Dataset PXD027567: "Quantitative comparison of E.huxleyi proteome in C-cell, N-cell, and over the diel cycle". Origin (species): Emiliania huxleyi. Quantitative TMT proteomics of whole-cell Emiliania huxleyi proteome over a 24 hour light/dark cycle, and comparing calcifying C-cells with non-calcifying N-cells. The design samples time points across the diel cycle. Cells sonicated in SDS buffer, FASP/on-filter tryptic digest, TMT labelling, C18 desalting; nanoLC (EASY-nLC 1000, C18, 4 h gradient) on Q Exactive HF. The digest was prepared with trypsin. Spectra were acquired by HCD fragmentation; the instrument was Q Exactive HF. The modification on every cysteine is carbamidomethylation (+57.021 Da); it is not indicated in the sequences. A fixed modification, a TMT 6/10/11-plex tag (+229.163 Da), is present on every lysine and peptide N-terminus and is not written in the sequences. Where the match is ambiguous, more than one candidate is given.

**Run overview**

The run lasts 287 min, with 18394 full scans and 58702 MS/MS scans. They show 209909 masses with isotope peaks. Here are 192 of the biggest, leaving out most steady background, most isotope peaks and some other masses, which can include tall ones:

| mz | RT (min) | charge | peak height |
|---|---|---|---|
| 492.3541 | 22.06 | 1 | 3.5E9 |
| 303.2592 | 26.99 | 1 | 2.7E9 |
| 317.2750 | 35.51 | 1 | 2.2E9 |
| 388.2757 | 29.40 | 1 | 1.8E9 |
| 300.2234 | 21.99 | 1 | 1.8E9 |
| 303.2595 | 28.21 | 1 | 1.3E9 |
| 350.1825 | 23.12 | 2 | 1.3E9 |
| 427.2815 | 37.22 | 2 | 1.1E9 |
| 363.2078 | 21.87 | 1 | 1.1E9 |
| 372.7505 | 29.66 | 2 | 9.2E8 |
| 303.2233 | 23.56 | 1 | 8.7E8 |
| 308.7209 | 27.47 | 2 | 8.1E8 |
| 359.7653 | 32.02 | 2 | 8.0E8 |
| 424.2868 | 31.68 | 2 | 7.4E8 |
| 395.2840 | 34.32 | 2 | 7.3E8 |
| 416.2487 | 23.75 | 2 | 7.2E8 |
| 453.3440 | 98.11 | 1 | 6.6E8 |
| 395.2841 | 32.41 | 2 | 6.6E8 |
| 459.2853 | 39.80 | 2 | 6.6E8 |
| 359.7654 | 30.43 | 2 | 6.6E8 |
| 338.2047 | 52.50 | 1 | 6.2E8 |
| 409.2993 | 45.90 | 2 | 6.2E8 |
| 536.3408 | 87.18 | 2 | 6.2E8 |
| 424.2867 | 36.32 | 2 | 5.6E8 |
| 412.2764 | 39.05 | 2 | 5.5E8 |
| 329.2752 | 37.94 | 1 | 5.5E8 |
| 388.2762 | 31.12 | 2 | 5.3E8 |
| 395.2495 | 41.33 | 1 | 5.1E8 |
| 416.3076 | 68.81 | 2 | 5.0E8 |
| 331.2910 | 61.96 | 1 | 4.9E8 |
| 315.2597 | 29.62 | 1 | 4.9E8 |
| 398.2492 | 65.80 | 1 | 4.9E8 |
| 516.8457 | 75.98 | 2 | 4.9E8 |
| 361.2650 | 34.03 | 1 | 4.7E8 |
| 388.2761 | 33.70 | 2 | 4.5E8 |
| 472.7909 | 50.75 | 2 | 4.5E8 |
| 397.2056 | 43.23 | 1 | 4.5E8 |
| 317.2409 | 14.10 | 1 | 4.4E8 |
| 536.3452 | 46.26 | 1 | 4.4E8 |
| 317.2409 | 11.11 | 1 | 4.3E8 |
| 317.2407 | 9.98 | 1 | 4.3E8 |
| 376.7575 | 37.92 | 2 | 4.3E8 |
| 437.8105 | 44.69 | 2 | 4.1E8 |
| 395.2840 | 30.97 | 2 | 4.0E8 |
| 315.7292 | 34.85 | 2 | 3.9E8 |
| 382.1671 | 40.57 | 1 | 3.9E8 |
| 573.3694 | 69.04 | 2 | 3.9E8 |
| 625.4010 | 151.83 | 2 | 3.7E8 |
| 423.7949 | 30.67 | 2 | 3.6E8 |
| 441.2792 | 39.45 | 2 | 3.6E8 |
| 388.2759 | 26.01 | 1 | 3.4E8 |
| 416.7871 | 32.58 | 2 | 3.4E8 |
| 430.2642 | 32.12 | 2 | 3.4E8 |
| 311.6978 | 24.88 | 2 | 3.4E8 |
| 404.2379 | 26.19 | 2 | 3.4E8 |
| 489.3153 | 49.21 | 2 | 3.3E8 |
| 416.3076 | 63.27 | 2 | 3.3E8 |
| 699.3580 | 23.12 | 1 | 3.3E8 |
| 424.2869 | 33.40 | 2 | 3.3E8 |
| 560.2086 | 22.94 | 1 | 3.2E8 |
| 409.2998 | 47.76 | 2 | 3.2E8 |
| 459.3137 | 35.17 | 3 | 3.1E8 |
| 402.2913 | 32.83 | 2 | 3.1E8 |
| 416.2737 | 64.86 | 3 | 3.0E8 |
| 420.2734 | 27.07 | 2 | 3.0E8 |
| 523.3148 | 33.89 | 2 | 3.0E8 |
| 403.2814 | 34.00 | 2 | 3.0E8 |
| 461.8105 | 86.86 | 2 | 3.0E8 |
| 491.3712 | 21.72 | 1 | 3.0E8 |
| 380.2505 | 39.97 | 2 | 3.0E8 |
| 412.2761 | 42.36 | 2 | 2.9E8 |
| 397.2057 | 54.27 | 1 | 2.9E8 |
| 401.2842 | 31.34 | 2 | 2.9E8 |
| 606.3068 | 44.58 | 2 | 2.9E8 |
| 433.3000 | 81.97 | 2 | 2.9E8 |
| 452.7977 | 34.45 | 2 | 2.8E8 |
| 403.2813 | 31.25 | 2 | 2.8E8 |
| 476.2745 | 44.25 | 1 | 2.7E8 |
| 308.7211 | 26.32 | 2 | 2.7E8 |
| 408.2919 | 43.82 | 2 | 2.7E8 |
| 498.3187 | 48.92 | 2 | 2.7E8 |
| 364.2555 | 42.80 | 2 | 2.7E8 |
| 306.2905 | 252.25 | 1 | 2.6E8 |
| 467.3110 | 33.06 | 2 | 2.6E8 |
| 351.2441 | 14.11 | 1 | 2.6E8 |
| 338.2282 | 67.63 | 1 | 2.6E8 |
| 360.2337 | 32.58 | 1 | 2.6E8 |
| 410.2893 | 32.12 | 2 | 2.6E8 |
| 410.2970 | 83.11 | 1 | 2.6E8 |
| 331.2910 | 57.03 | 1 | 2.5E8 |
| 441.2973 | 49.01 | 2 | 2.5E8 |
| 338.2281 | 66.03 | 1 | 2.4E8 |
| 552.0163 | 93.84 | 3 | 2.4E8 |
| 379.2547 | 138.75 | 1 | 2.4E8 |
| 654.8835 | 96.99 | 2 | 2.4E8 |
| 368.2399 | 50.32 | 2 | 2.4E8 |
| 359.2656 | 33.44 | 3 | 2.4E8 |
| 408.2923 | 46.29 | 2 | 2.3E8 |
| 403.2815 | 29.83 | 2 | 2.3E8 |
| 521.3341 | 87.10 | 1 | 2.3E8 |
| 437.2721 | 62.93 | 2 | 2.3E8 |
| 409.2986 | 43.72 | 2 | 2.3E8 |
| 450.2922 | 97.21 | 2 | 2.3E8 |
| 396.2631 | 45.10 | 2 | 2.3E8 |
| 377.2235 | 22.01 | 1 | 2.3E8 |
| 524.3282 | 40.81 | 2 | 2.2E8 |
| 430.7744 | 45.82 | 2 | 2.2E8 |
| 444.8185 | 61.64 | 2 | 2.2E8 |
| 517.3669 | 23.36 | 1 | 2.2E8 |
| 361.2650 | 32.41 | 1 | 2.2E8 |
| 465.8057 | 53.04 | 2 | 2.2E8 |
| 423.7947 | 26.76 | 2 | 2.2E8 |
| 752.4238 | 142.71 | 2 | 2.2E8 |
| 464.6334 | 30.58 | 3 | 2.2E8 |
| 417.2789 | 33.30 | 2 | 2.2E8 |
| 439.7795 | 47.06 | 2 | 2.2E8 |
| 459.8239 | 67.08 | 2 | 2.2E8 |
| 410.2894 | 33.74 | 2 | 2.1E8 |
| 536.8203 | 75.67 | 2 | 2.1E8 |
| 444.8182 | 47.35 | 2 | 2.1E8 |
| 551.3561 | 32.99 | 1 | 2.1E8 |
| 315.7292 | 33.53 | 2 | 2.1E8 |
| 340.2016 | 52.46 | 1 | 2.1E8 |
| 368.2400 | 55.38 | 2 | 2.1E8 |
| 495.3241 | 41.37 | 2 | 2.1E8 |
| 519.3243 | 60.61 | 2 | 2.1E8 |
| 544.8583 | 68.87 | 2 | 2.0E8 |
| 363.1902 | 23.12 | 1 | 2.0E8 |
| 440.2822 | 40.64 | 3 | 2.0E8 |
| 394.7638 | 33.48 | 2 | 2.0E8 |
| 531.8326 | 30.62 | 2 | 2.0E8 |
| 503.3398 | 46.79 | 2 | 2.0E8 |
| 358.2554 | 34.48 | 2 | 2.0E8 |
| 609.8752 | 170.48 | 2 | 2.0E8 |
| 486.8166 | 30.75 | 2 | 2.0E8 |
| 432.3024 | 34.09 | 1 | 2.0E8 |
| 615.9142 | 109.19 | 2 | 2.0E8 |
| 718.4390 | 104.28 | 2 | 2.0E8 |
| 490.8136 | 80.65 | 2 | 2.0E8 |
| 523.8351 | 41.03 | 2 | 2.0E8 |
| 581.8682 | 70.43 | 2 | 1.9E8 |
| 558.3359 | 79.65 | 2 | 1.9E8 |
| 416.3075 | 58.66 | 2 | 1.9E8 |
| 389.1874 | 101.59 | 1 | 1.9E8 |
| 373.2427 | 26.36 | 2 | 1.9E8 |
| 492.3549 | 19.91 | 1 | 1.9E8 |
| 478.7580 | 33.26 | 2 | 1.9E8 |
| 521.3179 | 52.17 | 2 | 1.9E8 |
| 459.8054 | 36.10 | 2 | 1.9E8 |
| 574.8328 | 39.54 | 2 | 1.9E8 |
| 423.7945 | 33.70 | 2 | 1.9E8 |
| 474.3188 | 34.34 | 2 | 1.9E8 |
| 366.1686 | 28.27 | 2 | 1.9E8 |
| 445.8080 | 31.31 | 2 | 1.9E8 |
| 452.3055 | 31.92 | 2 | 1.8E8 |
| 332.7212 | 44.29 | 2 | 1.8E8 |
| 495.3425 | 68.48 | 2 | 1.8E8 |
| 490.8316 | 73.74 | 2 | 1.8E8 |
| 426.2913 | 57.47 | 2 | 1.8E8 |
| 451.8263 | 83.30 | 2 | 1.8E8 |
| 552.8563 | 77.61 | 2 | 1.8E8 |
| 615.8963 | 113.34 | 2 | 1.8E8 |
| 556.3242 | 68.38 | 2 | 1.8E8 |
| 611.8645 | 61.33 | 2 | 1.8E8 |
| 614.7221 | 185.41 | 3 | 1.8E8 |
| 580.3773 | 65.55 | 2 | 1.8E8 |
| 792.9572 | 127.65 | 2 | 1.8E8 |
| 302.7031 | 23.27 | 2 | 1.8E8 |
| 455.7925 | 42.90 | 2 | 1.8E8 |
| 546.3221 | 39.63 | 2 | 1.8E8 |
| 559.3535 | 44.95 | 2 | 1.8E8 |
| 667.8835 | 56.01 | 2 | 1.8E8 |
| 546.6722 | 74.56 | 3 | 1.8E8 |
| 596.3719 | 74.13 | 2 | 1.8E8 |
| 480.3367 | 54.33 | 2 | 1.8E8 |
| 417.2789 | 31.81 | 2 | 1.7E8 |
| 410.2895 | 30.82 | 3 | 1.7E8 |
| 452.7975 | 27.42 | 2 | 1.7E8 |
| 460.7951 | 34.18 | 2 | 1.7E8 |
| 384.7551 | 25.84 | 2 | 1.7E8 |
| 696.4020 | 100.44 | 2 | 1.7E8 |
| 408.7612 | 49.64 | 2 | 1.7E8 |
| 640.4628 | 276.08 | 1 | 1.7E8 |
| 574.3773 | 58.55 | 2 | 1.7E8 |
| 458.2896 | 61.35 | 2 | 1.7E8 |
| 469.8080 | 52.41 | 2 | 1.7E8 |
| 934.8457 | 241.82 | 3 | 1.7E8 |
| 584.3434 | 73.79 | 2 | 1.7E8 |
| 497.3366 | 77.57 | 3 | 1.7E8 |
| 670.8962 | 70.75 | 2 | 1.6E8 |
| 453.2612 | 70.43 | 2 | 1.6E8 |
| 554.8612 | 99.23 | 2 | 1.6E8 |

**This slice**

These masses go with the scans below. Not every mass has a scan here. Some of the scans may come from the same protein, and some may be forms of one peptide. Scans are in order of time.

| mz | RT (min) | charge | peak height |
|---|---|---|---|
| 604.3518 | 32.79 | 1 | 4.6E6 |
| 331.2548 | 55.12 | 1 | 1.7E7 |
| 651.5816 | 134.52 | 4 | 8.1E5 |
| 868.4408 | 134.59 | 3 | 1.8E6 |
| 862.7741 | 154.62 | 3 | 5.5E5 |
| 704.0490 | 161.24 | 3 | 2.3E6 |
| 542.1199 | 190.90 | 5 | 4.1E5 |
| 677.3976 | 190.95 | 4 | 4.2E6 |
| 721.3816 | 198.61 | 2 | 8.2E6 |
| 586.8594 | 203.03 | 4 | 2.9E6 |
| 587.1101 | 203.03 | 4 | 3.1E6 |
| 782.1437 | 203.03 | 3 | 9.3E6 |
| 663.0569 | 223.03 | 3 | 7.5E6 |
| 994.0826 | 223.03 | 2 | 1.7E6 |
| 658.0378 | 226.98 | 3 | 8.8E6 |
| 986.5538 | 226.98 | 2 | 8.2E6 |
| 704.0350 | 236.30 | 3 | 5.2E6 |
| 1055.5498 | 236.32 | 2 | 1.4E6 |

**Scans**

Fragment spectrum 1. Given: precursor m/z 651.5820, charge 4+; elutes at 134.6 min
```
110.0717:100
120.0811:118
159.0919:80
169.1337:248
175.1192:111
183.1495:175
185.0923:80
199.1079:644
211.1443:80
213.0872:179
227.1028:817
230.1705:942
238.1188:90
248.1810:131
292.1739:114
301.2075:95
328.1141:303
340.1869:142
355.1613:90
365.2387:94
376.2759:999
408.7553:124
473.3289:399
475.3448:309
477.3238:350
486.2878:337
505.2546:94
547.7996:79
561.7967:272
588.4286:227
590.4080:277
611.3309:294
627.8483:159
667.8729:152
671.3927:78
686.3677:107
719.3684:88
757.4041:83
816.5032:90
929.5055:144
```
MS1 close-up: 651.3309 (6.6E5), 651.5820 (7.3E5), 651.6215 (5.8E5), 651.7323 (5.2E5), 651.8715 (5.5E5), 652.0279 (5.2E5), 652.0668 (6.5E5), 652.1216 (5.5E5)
Sequence: AAAGEGAM(ox)ETEPDDPVPEITK at M+1
Assignment confidence: 85%
Not ruled out: none in contention
Protein: Cell division cycle protein 48 (EMIHUDRAFT_439359, R1B302)
Peak annotations: y1 = 376.2759, tag ion = 230.1705, y2 = 477.3238, internal PDD = 328.1141, b5-H2O = 611.3309, y3 = 590.4080, internal PEI = 340.1869, y5²⁺ = 408.7553, b6 = 686.3677, b1 = 301.2075, y5 = 816.5032, b7 = 757.4041

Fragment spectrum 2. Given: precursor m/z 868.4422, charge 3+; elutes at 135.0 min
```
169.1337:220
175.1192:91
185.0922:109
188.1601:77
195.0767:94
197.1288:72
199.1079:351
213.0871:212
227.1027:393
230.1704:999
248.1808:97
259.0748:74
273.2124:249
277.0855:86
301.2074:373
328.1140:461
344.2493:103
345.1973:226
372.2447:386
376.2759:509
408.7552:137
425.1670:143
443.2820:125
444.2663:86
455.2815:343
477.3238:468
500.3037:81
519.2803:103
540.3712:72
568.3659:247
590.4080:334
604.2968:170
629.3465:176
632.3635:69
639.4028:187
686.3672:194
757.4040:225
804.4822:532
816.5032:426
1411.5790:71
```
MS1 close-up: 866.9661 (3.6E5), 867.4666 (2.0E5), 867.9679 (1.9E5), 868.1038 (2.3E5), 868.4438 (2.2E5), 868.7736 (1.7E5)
Sequence: AAAGEGAM(ox)ETEPDDPVPEITK at M+1
Assignment confidence: 98%
Not ruled out: none in contention
Protein: Cell division cycle protein 48 (EMIHUDRAFT_439359, R1B302)
Peak annotations: tag ion = 230.1704, y1 = 376.2759, y2 = 477.3238, internal PDD = 328.1140, y5 = 816.5032, internal EP = 227.1027, b2 = 372.2447, b1 = 301.2074, internal EP-CO = 199.1079, y3 = 590.4080, a1 = 273.2124, b7 = 757.4040, internal PV-CO = 169.1337, internal PD = 213.0871, b6 = 686.3672, b5 = 629.3465, internal PDDP = 425.1670, y5²⁺ = 408.7552, b3 = 443.2820, internal PD-CO = 185.0922, a2 = 344.2493, internal M(ox)E = 277.0855, b4 = 500.3037, internal M(ox)E-H2O = 259.0748, internal PV = 197.1288

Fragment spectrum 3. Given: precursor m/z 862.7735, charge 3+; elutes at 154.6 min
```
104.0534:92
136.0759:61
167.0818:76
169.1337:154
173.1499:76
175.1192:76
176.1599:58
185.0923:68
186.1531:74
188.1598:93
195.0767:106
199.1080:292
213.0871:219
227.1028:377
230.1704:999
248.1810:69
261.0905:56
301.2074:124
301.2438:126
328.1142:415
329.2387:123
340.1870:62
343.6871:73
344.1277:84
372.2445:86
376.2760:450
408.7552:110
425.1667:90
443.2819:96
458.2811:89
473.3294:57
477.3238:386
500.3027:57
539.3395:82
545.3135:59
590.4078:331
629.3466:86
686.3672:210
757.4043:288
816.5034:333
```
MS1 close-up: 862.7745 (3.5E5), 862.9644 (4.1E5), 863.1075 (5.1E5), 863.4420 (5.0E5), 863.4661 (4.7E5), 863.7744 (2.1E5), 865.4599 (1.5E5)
Sequence: AAAGEGAMETEPDDPVPEITK
Assignment confidence: 99%
Not ruled out: none in contention
Protein: Cell division cycle protein 48 (EMIHUDRAFT_439359, R1B302)
Peak annotations: tag ion = 230.1704, y1 = 376.2760, internal PDD = 328.1142, y2 = 477.3238, internal EP = 227.1028, y5 = 816.5034, y3 = 590.4078, internal EP-CO = 199.1080, b7 = 757.4043, internal PD = 213.0871, b6 = 686.3672, b1 = 301.2074, y5²⁺ = 408.7552, b3 = 443.2819, imm(M) = 104.0534, internal PDDP = 425.1667, b2 = 372.2445, b5 = 629.3466, internal PD-CO = 185.0923, internal PEI = 340.1870, b4 = 500.3027, internal ME = 261.0905

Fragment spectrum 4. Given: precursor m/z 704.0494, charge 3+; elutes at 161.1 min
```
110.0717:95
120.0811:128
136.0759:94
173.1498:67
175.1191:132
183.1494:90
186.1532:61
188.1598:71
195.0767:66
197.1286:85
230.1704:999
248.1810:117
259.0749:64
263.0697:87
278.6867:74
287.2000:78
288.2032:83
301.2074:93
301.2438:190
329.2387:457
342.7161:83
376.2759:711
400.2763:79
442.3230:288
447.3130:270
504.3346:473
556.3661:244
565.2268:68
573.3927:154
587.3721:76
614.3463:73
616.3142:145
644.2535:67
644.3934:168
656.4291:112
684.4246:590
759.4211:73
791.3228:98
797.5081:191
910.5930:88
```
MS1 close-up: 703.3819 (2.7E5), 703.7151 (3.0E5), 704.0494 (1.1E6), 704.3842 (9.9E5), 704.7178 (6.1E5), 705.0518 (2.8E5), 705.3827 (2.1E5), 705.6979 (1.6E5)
Sequence: VINQILTEM(ox)DGM(ox)GAK
Assignment confidence: 99%
Not ruled out: none in contention
Protein: Cell division cycle protein 48 (EMIHUDRAFT_439359, R1B302)
Peak annotations: tag ion = 230.1704, y1 = 376.2759, b4 = 684.4246, y3 = 504.3346, b1 = 329.2387, b2 = 442.3230, y2 = 447.3130, b3 = 556.3661, b5 = 797.5081, a1 = 301.2438, y5-CH4SO = 644.3934, a4 = 656.4291, b6 = 910.5930, internal M(ox)D = 263.0697, y4-CH4SO = 587.3721, y6-CH4SO = 759.4211

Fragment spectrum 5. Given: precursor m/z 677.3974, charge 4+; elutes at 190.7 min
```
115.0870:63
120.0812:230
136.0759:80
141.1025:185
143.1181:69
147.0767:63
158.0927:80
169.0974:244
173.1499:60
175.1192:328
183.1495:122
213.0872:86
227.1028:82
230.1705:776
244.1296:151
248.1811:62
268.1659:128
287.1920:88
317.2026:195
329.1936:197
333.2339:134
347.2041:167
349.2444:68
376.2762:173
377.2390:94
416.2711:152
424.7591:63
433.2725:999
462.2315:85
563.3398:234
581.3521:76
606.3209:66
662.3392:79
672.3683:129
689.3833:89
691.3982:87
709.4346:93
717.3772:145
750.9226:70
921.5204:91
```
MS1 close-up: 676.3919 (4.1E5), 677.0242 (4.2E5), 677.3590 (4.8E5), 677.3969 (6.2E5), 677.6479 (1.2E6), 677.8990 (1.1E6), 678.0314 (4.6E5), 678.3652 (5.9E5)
Sequence: SVFIIGATNRPDIIDPAVLRPGR
Assignment confidence: 90%
Not ruled out: none in contention
Protein: Cell division cycle protein 48 (EMIHUDRAFT_439359, R1B302)
Peak annotations: y8²⁺ = 433.2725, tag ion = 230.1705, y1 = 175.1192, internal PA = 169.0974, b3 = 563.3398, imm(F) = 120.0812, y3 = 329.1936, b1 = 317.2026, internal PA-CO = 141.1025, b2 = 416.2711, internal PAV = 268.1659, b15²⁺ = 921.5204, internal PD = 213.0872, y1-NH3 = 158.0927, y5-NH3 = 581.3521, b12²⁺ = 750.9226, y8-NH3²⁺ = 424.7591

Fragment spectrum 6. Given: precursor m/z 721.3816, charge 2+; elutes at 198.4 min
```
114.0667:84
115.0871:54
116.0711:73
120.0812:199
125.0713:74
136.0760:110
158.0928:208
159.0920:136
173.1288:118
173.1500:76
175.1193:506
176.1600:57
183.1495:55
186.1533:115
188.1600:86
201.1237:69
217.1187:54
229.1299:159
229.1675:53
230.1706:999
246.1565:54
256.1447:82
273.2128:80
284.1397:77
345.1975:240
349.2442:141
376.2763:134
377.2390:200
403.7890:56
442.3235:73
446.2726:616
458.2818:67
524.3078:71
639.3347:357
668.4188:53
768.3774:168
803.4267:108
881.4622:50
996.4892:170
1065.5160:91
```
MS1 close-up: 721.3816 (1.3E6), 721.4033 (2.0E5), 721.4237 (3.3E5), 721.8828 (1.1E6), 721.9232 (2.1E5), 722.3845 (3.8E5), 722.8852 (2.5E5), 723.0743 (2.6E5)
Sequence: FFDELDSIAR
Assignment confidence: 99%
Not ruled out: none in contention
Protein: Cell division cycle protein 48 (EMIHUDRAFT_439359, R1B302)
Peak annotations: tag ion = 230.1706, y4 = 446.2726, y1 = 175.1193, b3 = 639.3347, y1-NH3 = 158.0928, b1 = 377.2390, imm(F) = 120.0812, b6 = 996.4892, b4 = 768.3774, y2-NH3 = 229.1299, a1 = 349.2442, internal SI-CO = 173.1288, y7 = 803.4267, y9 = 1065.5160, b2 = 524.3078, internal SI = 201.1237, y2 = 246.1565, b5 = 881.4622

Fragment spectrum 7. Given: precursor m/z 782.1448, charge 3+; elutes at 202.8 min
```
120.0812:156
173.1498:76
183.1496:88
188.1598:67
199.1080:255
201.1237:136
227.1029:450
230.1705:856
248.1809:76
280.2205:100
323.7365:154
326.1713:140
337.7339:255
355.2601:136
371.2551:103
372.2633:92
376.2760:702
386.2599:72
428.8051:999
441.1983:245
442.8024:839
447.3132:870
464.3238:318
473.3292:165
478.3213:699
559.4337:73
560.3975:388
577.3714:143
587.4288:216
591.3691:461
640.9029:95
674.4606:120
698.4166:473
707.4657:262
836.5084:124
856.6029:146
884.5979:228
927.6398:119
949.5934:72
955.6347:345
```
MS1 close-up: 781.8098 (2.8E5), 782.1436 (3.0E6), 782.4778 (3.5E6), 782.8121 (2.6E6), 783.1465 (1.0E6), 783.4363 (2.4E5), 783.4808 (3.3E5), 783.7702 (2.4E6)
Sequence: KSPLAPEVDLEFLAK
Assignment confidence: 99%
Not ruled out: none in contention
Protein: Cell division cycle protein 48 (EMIHUDRAFT_439359, R1B302)
Peak annotations: y2 = 447.3132, tag ion = 230.1705, b4²⁺ = 442.8024, y1 = 376.2760, b5²⁺ = 478.3213, b9²⁺ = 698.4166, b7²⁺ = 591.3691, internal PE = 227.1029, y3 = 560.3975, b5 = 955.6347, y4 = 707.4657, internal PE-CO = 199.1080, b2²⁺ = 337.7339, internal PEVD = 441.1983, b4 = 884.5979, b1 = 587.4288, imm(F) = 120.0812, a4 = 856.6029, internal PEV = 326.1713, y5 = 836.5084, b2 = 674.4606, a5 = 927.6398, b8²⁺ = 640.9029, a1 = 559.4337, b3²⁺ = 386.2599, y6 = 949.5934

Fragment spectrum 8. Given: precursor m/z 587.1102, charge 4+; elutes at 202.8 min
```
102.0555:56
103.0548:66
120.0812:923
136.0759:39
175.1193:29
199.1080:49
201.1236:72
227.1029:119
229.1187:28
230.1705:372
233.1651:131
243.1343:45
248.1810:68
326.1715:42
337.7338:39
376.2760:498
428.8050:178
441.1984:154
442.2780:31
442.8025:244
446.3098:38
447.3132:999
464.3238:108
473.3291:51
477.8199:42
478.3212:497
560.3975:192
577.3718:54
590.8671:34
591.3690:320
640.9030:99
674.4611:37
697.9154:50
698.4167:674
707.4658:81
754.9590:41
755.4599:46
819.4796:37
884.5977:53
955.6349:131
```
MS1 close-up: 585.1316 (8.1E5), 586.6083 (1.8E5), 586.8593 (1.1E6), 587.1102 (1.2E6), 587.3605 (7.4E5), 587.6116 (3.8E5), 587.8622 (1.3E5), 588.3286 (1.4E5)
Sequence: KSPLAPEVDLEFLAK at M+1
Assignment confidence: 99%
Not ruled out: none in contention
Protein: Cell division cycle protein 48 (EMIHUDRAFT_439359, R1B302)
Peak annotations: y2 = 447.3132, imm(F) = 120.0812, b9²⁺ = 698.4167, y1 = 376.2760, b5²⁺ = 478.3212, tag ion = 230.1705, b7²⁺ = 591.3690, b4²⁺ = 442.8025, y3 = 560.3975, internal PEVD = 441.1984, b5 = 955.6349, internal PE = 227.1029, b8²⁺ = 640.9030, y4 = 707.4658, internal EV-CO = 201.1236, imm(E) = 102.0555, b4 = 884.5977, internal PE-CO = 199.1080, b10²⁺ iso1 = 755.4599, internal LE = 243.1343, internal PEV = 326.1715, b10²⁺ = 754.9590, b2²⁺ = 337.7338, b11²⁺ = 819.4796, b2 = 674.4611, internal EV = 229.1187

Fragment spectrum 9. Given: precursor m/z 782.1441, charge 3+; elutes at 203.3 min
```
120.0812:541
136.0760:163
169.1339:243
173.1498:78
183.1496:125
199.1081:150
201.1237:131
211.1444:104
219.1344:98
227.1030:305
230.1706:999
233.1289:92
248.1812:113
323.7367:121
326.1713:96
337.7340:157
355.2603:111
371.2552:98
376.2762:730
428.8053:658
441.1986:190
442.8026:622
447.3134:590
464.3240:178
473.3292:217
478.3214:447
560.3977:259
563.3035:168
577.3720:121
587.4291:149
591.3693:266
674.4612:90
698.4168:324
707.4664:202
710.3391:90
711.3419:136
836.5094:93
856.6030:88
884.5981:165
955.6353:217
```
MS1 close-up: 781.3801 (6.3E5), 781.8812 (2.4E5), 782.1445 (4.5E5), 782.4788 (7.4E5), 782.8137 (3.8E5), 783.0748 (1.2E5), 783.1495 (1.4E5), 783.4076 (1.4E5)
Same precursor as scan 7. Recurring here: scan 7's b5²⁺, b7²⁺, b9²⁺, y1, y2, y3, y4 and y5.
Sequence: KSPLAPEVDLEFLAK
Assignment confidence: 99%
Not ruled out: none in contention
Protein: Cell division cycle protein 48 (EMIHUDRAFT_439359, R1B302)
Peak annotations: tag ion = 230.1706, y1 = 376.2762, b4²⁺ = 442.8026, y2 = 447.3134, imm(F) = 120.0812, b5²⁺ = 478.3214, b9²⁺ = 698.4168, internal PE = 227.1030, b7²⁺ = 591.3693, y3 = 560.3977, b5 = 955.6353, y4 = 707.4664, internal PEVD = 441.1986, b4 = 884.5981, b2²⁺ = 337.7340, internal PE-CO = 199.1081, b1 = 587.4291, internal PL-CO = 183.1496, internal PL = 211.1444, internal PEV = 326.1713, y5 = 836.5094, b2 = 674.4612, a4 = 856.6030

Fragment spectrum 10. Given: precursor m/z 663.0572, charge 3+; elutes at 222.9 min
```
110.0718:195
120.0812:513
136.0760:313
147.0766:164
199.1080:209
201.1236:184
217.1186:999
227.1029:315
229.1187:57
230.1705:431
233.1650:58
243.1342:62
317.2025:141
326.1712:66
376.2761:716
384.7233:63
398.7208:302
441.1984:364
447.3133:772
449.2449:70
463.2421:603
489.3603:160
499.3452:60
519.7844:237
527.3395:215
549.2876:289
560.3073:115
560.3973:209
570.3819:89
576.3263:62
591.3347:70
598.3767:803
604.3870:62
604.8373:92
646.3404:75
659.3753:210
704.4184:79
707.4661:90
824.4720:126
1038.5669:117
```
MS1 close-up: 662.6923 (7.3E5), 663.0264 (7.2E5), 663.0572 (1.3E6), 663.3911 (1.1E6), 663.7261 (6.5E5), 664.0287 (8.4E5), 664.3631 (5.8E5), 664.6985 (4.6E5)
Against scan 9, this peptide measures about 357.26 Da lighter. Shared peaks include that scan's y1, y2, y3 and y4. Moved by the same mass: that scan's b2 to 317.2025 (b1 here), b4 to 527.3395 (b3 here), b5 to 598.3767 (b4 here).
Sequence: SPLAPEVDLEFLAK
Assignment confidence: 99%
Not ruled out: none in contention
Protein: Cell division cycle protein 48 (EMIHUDRAFT_439359, R1B302)
Peak annotations: b4 = 598.3767, y2 = 447.3133, y1 = 376.2761, imm(F) = 120.0812, tag ion = 230.1705, internal PEVD = 441.1984, b3 = 527.3395, y3 = 560.3973, b1 = 317.2025, b6 = 824.4720, b8 = 1038.5669, y4 = 707.4661, a4 = 570.3819, internal PEV = 326.1712, a3 = 499.3452

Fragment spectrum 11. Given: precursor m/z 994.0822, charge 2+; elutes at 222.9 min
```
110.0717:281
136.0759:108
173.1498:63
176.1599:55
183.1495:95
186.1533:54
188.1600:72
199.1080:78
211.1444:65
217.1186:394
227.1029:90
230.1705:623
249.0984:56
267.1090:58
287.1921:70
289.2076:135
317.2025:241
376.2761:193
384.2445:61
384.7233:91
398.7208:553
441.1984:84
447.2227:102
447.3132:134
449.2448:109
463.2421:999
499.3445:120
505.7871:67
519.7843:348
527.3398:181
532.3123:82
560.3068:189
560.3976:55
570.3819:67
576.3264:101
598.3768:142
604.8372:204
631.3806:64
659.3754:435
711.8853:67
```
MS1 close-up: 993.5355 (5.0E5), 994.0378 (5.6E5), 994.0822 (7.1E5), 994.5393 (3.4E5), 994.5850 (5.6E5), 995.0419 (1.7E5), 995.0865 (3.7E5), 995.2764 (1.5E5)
The same neutral mass as scan 10, in a different charge state and at about the same time. The peaks in common include that scan's b1, b3, b4, y1, y2 and y3.
Sequence: SPLAPEVDLEFLAK
Assignment confidence: 90%
Not ruled out: none in contention
Protein: Cell division cycle protein 48 (EMIHUDRAFT_439359, R1B302)
Peak annotations: tag ion = 230.1705, b1 = 317.2025, y1 = 376.2761, b3 = 527.3398, b4 = 598.3768, a1 = 289.2076, y2 = 447.3132, a3 = 499.3445, a4 = 570.3819, y3 = 560.3976

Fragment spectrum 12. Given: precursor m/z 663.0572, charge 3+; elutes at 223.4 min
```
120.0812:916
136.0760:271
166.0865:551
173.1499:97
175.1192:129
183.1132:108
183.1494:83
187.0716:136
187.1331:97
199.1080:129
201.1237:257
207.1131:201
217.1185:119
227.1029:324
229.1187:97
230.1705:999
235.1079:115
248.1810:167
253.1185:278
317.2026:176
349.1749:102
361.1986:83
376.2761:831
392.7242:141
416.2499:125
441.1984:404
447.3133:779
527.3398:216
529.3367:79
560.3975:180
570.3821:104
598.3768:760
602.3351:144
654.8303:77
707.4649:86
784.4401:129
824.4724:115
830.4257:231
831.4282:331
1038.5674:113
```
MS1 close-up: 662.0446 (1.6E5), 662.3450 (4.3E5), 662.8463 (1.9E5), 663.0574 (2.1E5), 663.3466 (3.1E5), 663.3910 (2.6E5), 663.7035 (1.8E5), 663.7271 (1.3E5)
The same precursor as scan 10. Recurring here: that scan's b3, b4, b6, b8, y1, y2, y3 and y4.
Sequence: SPLAPEVDLEFLAK
Assignment confidence: 99%
Not ruled out: none in contention
Protein: Cell division cycle protein 48 (EMIHUDRAFT_439359, R1B302)
Peak annotations: tag ion = 230.1705, imm(F) = 120.0812, y1 = 376.2761, y2 = 447.3133, b4 = 598.3768, internal PEVD = 441.1984, internal PE = 227.1029, internal EV-CO = 201.1237, b3 = 527.3398, y3 = 560.3975, b1 = 317.2026, internal PE-CO = 199.1080, b6 = 824.4724, b8 = 1038.5674, a4 = 570.3821, internal EV = 229.1187, y4 = 707.4649

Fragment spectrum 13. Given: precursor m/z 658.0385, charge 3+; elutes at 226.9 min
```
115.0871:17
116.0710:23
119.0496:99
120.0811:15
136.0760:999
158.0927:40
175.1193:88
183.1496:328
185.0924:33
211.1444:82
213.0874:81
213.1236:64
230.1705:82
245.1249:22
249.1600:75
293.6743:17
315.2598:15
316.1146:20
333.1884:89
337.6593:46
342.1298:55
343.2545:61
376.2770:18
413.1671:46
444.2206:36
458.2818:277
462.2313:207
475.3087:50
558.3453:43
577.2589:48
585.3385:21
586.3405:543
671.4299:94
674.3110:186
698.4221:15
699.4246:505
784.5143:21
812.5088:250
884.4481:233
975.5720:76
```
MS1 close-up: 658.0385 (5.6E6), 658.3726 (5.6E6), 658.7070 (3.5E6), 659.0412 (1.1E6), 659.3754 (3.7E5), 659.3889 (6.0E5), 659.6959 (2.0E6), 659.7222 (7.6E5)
Sequence: LDQLIYIPLPDEASR
Assignment confidence: 99%
Not ruled out: none in contention
Protein: Cell division cycle protein 48 (EMIHUDRAFT_439359, R1B302)
Peak annotations: imm(Y) = 136.0760, b3 = 586.3405, b4 = 699.4246, internal IP-CO = 183.1496, b2 = 458.2818, b5 = 812.5088, y8 = 884.4481, y4 = 462.2313, y6 = 674.3110, a4 = 671.4299, y3 = 333.1884, y1 = 175.1193, internal IP = 211.1444, tag ion = 230.1705, internal PD = 213.0874, b6 = 975.5720, b1 = 343.2545, internal PDE = 342.1298, y5 = 577.2589, y6²⁺ = 337.6593, internal PDEA = 413.1671, a3 = 558.3453, y1-NH3 = 158.0927, y4-H2O = 444.2206, internal PD-CO = 185.0924, y2-NH3 = 245.1249, a5 = 784.5143, internal DEA = 316.1146, a1 = 315.2598

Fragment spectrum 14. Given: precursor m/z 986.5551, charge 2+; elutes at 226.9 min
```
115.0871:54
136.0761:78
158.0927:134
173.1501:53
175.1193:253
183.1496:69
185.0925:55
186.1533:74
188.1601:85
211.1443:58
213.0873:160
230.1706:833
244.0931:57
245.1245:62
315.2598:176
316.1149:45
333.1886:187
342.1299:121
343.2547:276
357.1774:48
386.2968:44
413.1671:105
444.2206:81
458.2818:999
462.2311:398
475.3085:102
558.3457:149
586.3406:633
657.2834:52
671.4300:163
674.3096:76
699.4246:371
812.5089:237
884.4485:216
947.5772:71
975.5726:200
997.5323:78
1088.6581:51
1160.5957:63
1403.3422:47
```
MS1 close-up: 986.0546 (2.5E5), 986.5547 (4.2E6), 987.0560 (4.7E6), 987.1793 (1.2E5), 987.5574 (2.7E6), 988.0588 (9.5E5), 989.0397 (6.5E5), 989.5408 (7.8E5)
Same neutral mass as scan 13, at another charge and at about the same time. The peaks in common include that scan's b4, b5, b6, y1, y3, y4, y6 and y8.
Sequence: LDQLIYIPLPDEASR
Assignment confidence: 99%
Not ruled out: none in contention
Protein: Cell division cycle protein 48 (EMIHUDRAFT_439359, R1B302)
Peak annotations: b2 = 458.2818, tag ion = 230.1706, b3 = 586.3406, y4 = 462.2311, b4 = 699.4246, b1 = 343.2547, y1 = 175.1193, b5 = 812.5089, y8 = 884.4485, b6 = 975.5726, y3 = 333.1886, a1 = 315.2598, a4 = 671.4300, internal PD = 213.0873, a3 = 558.3457, y1-NH3 = 158.0927, internal PDE = 342.1299, internal PDEA = 413.1671, y4-H2O = 444.2206, y9 = 997.5323, imm(Y) = 136.0761, y6 = 674.3096, a6 = 947.5772, internal IP-CO = 183.1496, y10 = 1160.5957, y2-NH3 = 245.1245, internal IP = 211.1443, internal DQ = 244.0931, internal PD-CO = 185.0925, y6-NH3 = 657.2834, b7 = 1088.6581, internal DQL = 357.1774, internal DEA = 316.1149

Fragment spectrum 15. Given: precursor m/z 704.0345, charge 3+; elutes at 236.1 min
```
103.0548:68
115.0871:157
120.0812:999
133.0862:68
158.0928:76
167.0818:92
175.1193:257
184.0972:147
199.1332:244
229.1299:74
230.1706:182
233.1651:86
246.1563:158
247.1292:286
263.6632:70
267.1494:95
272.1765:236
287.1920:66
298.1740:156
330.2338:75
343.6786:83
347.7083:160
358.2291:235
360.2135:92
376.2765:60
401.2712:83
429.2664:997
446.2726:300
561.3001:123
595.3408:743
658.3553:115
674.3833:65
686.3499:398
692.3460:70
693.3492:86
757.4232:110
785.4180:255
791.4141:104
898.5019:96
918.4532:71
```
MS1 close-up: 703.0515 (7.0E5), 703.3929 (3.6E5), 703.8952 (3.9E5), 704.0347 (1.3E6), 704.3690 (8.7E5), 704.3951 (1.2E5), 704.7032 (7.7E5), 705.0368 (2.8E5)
Relative to scan 6, this peptide measures about 668.33 Da heavier. The peaks in common include that scan's y1, y2 and y4.
Sequence: GAAPCVLFFDELDSIAR
Assignment confidence: 99%
Not ruled out: none in contention
Protein: Cell division cycle protein 48 (EMIHUDRAFT_439359, R1B302)
Peak annotations: imm(F) = 120.0812, b3 = 429.2664, b5 = 686.3499, y4 = 446.2726, y1 = 175.1193, b6 = 785.4180, b2 = 358.2291, tag ion = 230.1706, y2 = 246.1563, y5 = 561.3001, a5 = 658.3553, a6 = 757.4232, b7 = 898.5019, a3 = 401.2712, y1-NH3 = 158.0928, a2 = 330.2338, y2-NH3 = 229.1299, y8 = 918.4532, b1 = 287.1920, y6 = 674.3833

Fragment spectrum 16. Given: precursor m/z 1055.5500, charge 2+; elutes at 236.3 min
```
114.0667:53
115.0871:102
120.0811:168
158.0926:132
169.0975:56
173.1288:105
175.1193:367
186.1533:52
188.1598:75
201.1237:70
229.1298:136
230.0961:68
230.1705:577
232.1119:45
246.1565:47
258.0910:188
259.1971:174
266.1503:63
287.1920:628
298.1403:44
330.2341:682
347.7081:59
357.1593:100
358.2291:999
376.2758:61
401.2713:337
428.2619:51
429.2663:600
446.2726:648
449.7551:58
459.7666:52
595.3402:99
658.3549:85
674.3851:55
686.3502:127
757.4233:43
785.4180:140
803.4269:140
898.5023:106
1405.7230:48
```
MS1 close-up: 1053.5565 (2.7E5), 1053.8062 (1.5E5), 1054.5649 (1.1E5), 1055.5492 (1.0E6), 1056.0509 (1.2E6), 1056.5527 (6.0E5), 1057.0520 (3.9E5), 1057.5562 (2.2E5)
Same neutral mass as scan 15, in a different charge state and at about the same time. The peaks in common include that scan's b3, b5, b6, b7, y1, y2, y4 and y6.
Sequence: GAAPCVLFFDELDSIAR
Assignment confidence: 99%
Not ruled out: none in contention
Protein: Cell division cycle protein 48 (EMIHUDRAFT_439359, R1B302)
Peak annotations: b2 = 358.2291, a2 = 330.2341, y4 = 446.2726, b1 = 287.1920, b3 = 429.2663, tag ion = 230.1705, y1 = 175.1193, a3 = 401.2713, internal PC = 258.0910, a1 = 259.1971, imm(F) = 120.0811, b6 = 785.4180, y7 = 803.4269, y2-NH3 = 229.1298, y1-NH3 = 158.0926, b5 = 686.3502, b7 = 898.5023, internal SI-CO = 173.1288, internal PCV = 357.1593, a5 = 658.3549, internal SI = 201.1237, internal PC-CO = 230.0961, internal AP = 169.0975, y6 = 674.3851, y4-H2O = 428.2619, y2 = 246.1565, a6 = 757.4233

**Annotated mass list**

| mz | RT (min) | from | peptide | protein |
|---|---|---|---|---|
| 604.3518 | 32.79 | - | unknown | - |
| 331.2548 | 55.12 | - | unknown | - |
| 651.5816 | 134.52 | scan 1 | AAAGEGAM(ox)ETEPDDPVPEITK at M+1 | Cell division cycle protein 48 (R1B302) |
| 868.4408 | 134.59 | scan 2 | AAAGEGAM(ox)ETEPDDPVPEITK at M+1 | Cell division cycle protein 48 (R1B302) |
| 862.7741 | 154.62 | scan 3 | AAAGEGAMETEPDDPVPEITK | Cell division cycle protein 48 (R1B302) |
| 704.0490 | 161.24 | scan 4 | VINQILTEM(ox)DGM(ox)GAK | Cell division cycle protein 48 (R1B302) |
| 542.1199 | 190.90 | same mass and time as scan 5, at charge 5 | SVFIIGATNRPDIIDPAVLRPGR | Cell division cycle protein 48 (R1B302) |
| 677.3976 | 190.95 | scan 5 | SVFIIGATNRPDIIDPAVLRPGR | Cell division cycle protein 48 (R1B302) |
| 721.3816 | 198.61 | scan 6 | FFDELDSIAR | Cell division cycle protein 48 (R1B302) |
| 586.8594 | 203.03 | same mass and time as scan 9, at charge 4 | KSPLAPEVDLEFLAK | Cell division cycle protein 48 (R1B302) |
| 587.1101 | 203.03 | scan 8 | KSPLAPEVDLEFLAK at M+1 | Cell division cycle protein 48 (R1B302) |
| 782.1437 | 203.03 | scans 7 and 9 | KSPLAPEVDLEFLAK | Cell division cycle protein 48 (R1B302) |
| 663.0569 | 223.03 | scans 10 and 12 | SPLAPEVDLEFLAK | Cell division cycle protein 48 (R1B302) |
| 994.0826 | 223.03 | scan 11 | SPLAPEVDLEFLAK | Cell division cycle protein 48 (R1B302) |
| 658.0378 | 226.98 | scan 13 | LDQLIYIPLPDEASR | Cell division cycle protein 48 (R1B302) |
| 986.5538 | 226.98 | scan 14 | LDQLIYIPLPDEASR | Cell division cycle protein 48 (R1B302) |
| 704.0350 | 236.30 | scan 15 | GAAPCVLFFDELDSIAR | Cell division cycle protein 48 (R1B302) |
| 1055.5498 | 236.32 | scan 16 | GAAPCVLFFDELDSIAR | Cell division cycle protein 48 (R1B302) |

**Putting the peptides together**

- Scans 1, 2, 3, 4, 5, 6, 7, 8, 9, 10, 11, 12, 13, 14, 15 and 16: 8 peptides of Cell division cycle protein 48 (EMIHUDRAFT_439359, R1B302). These scans cover residues 561-577, 593-607, 609-646, 656-670 and 707-727 of its 800 residues.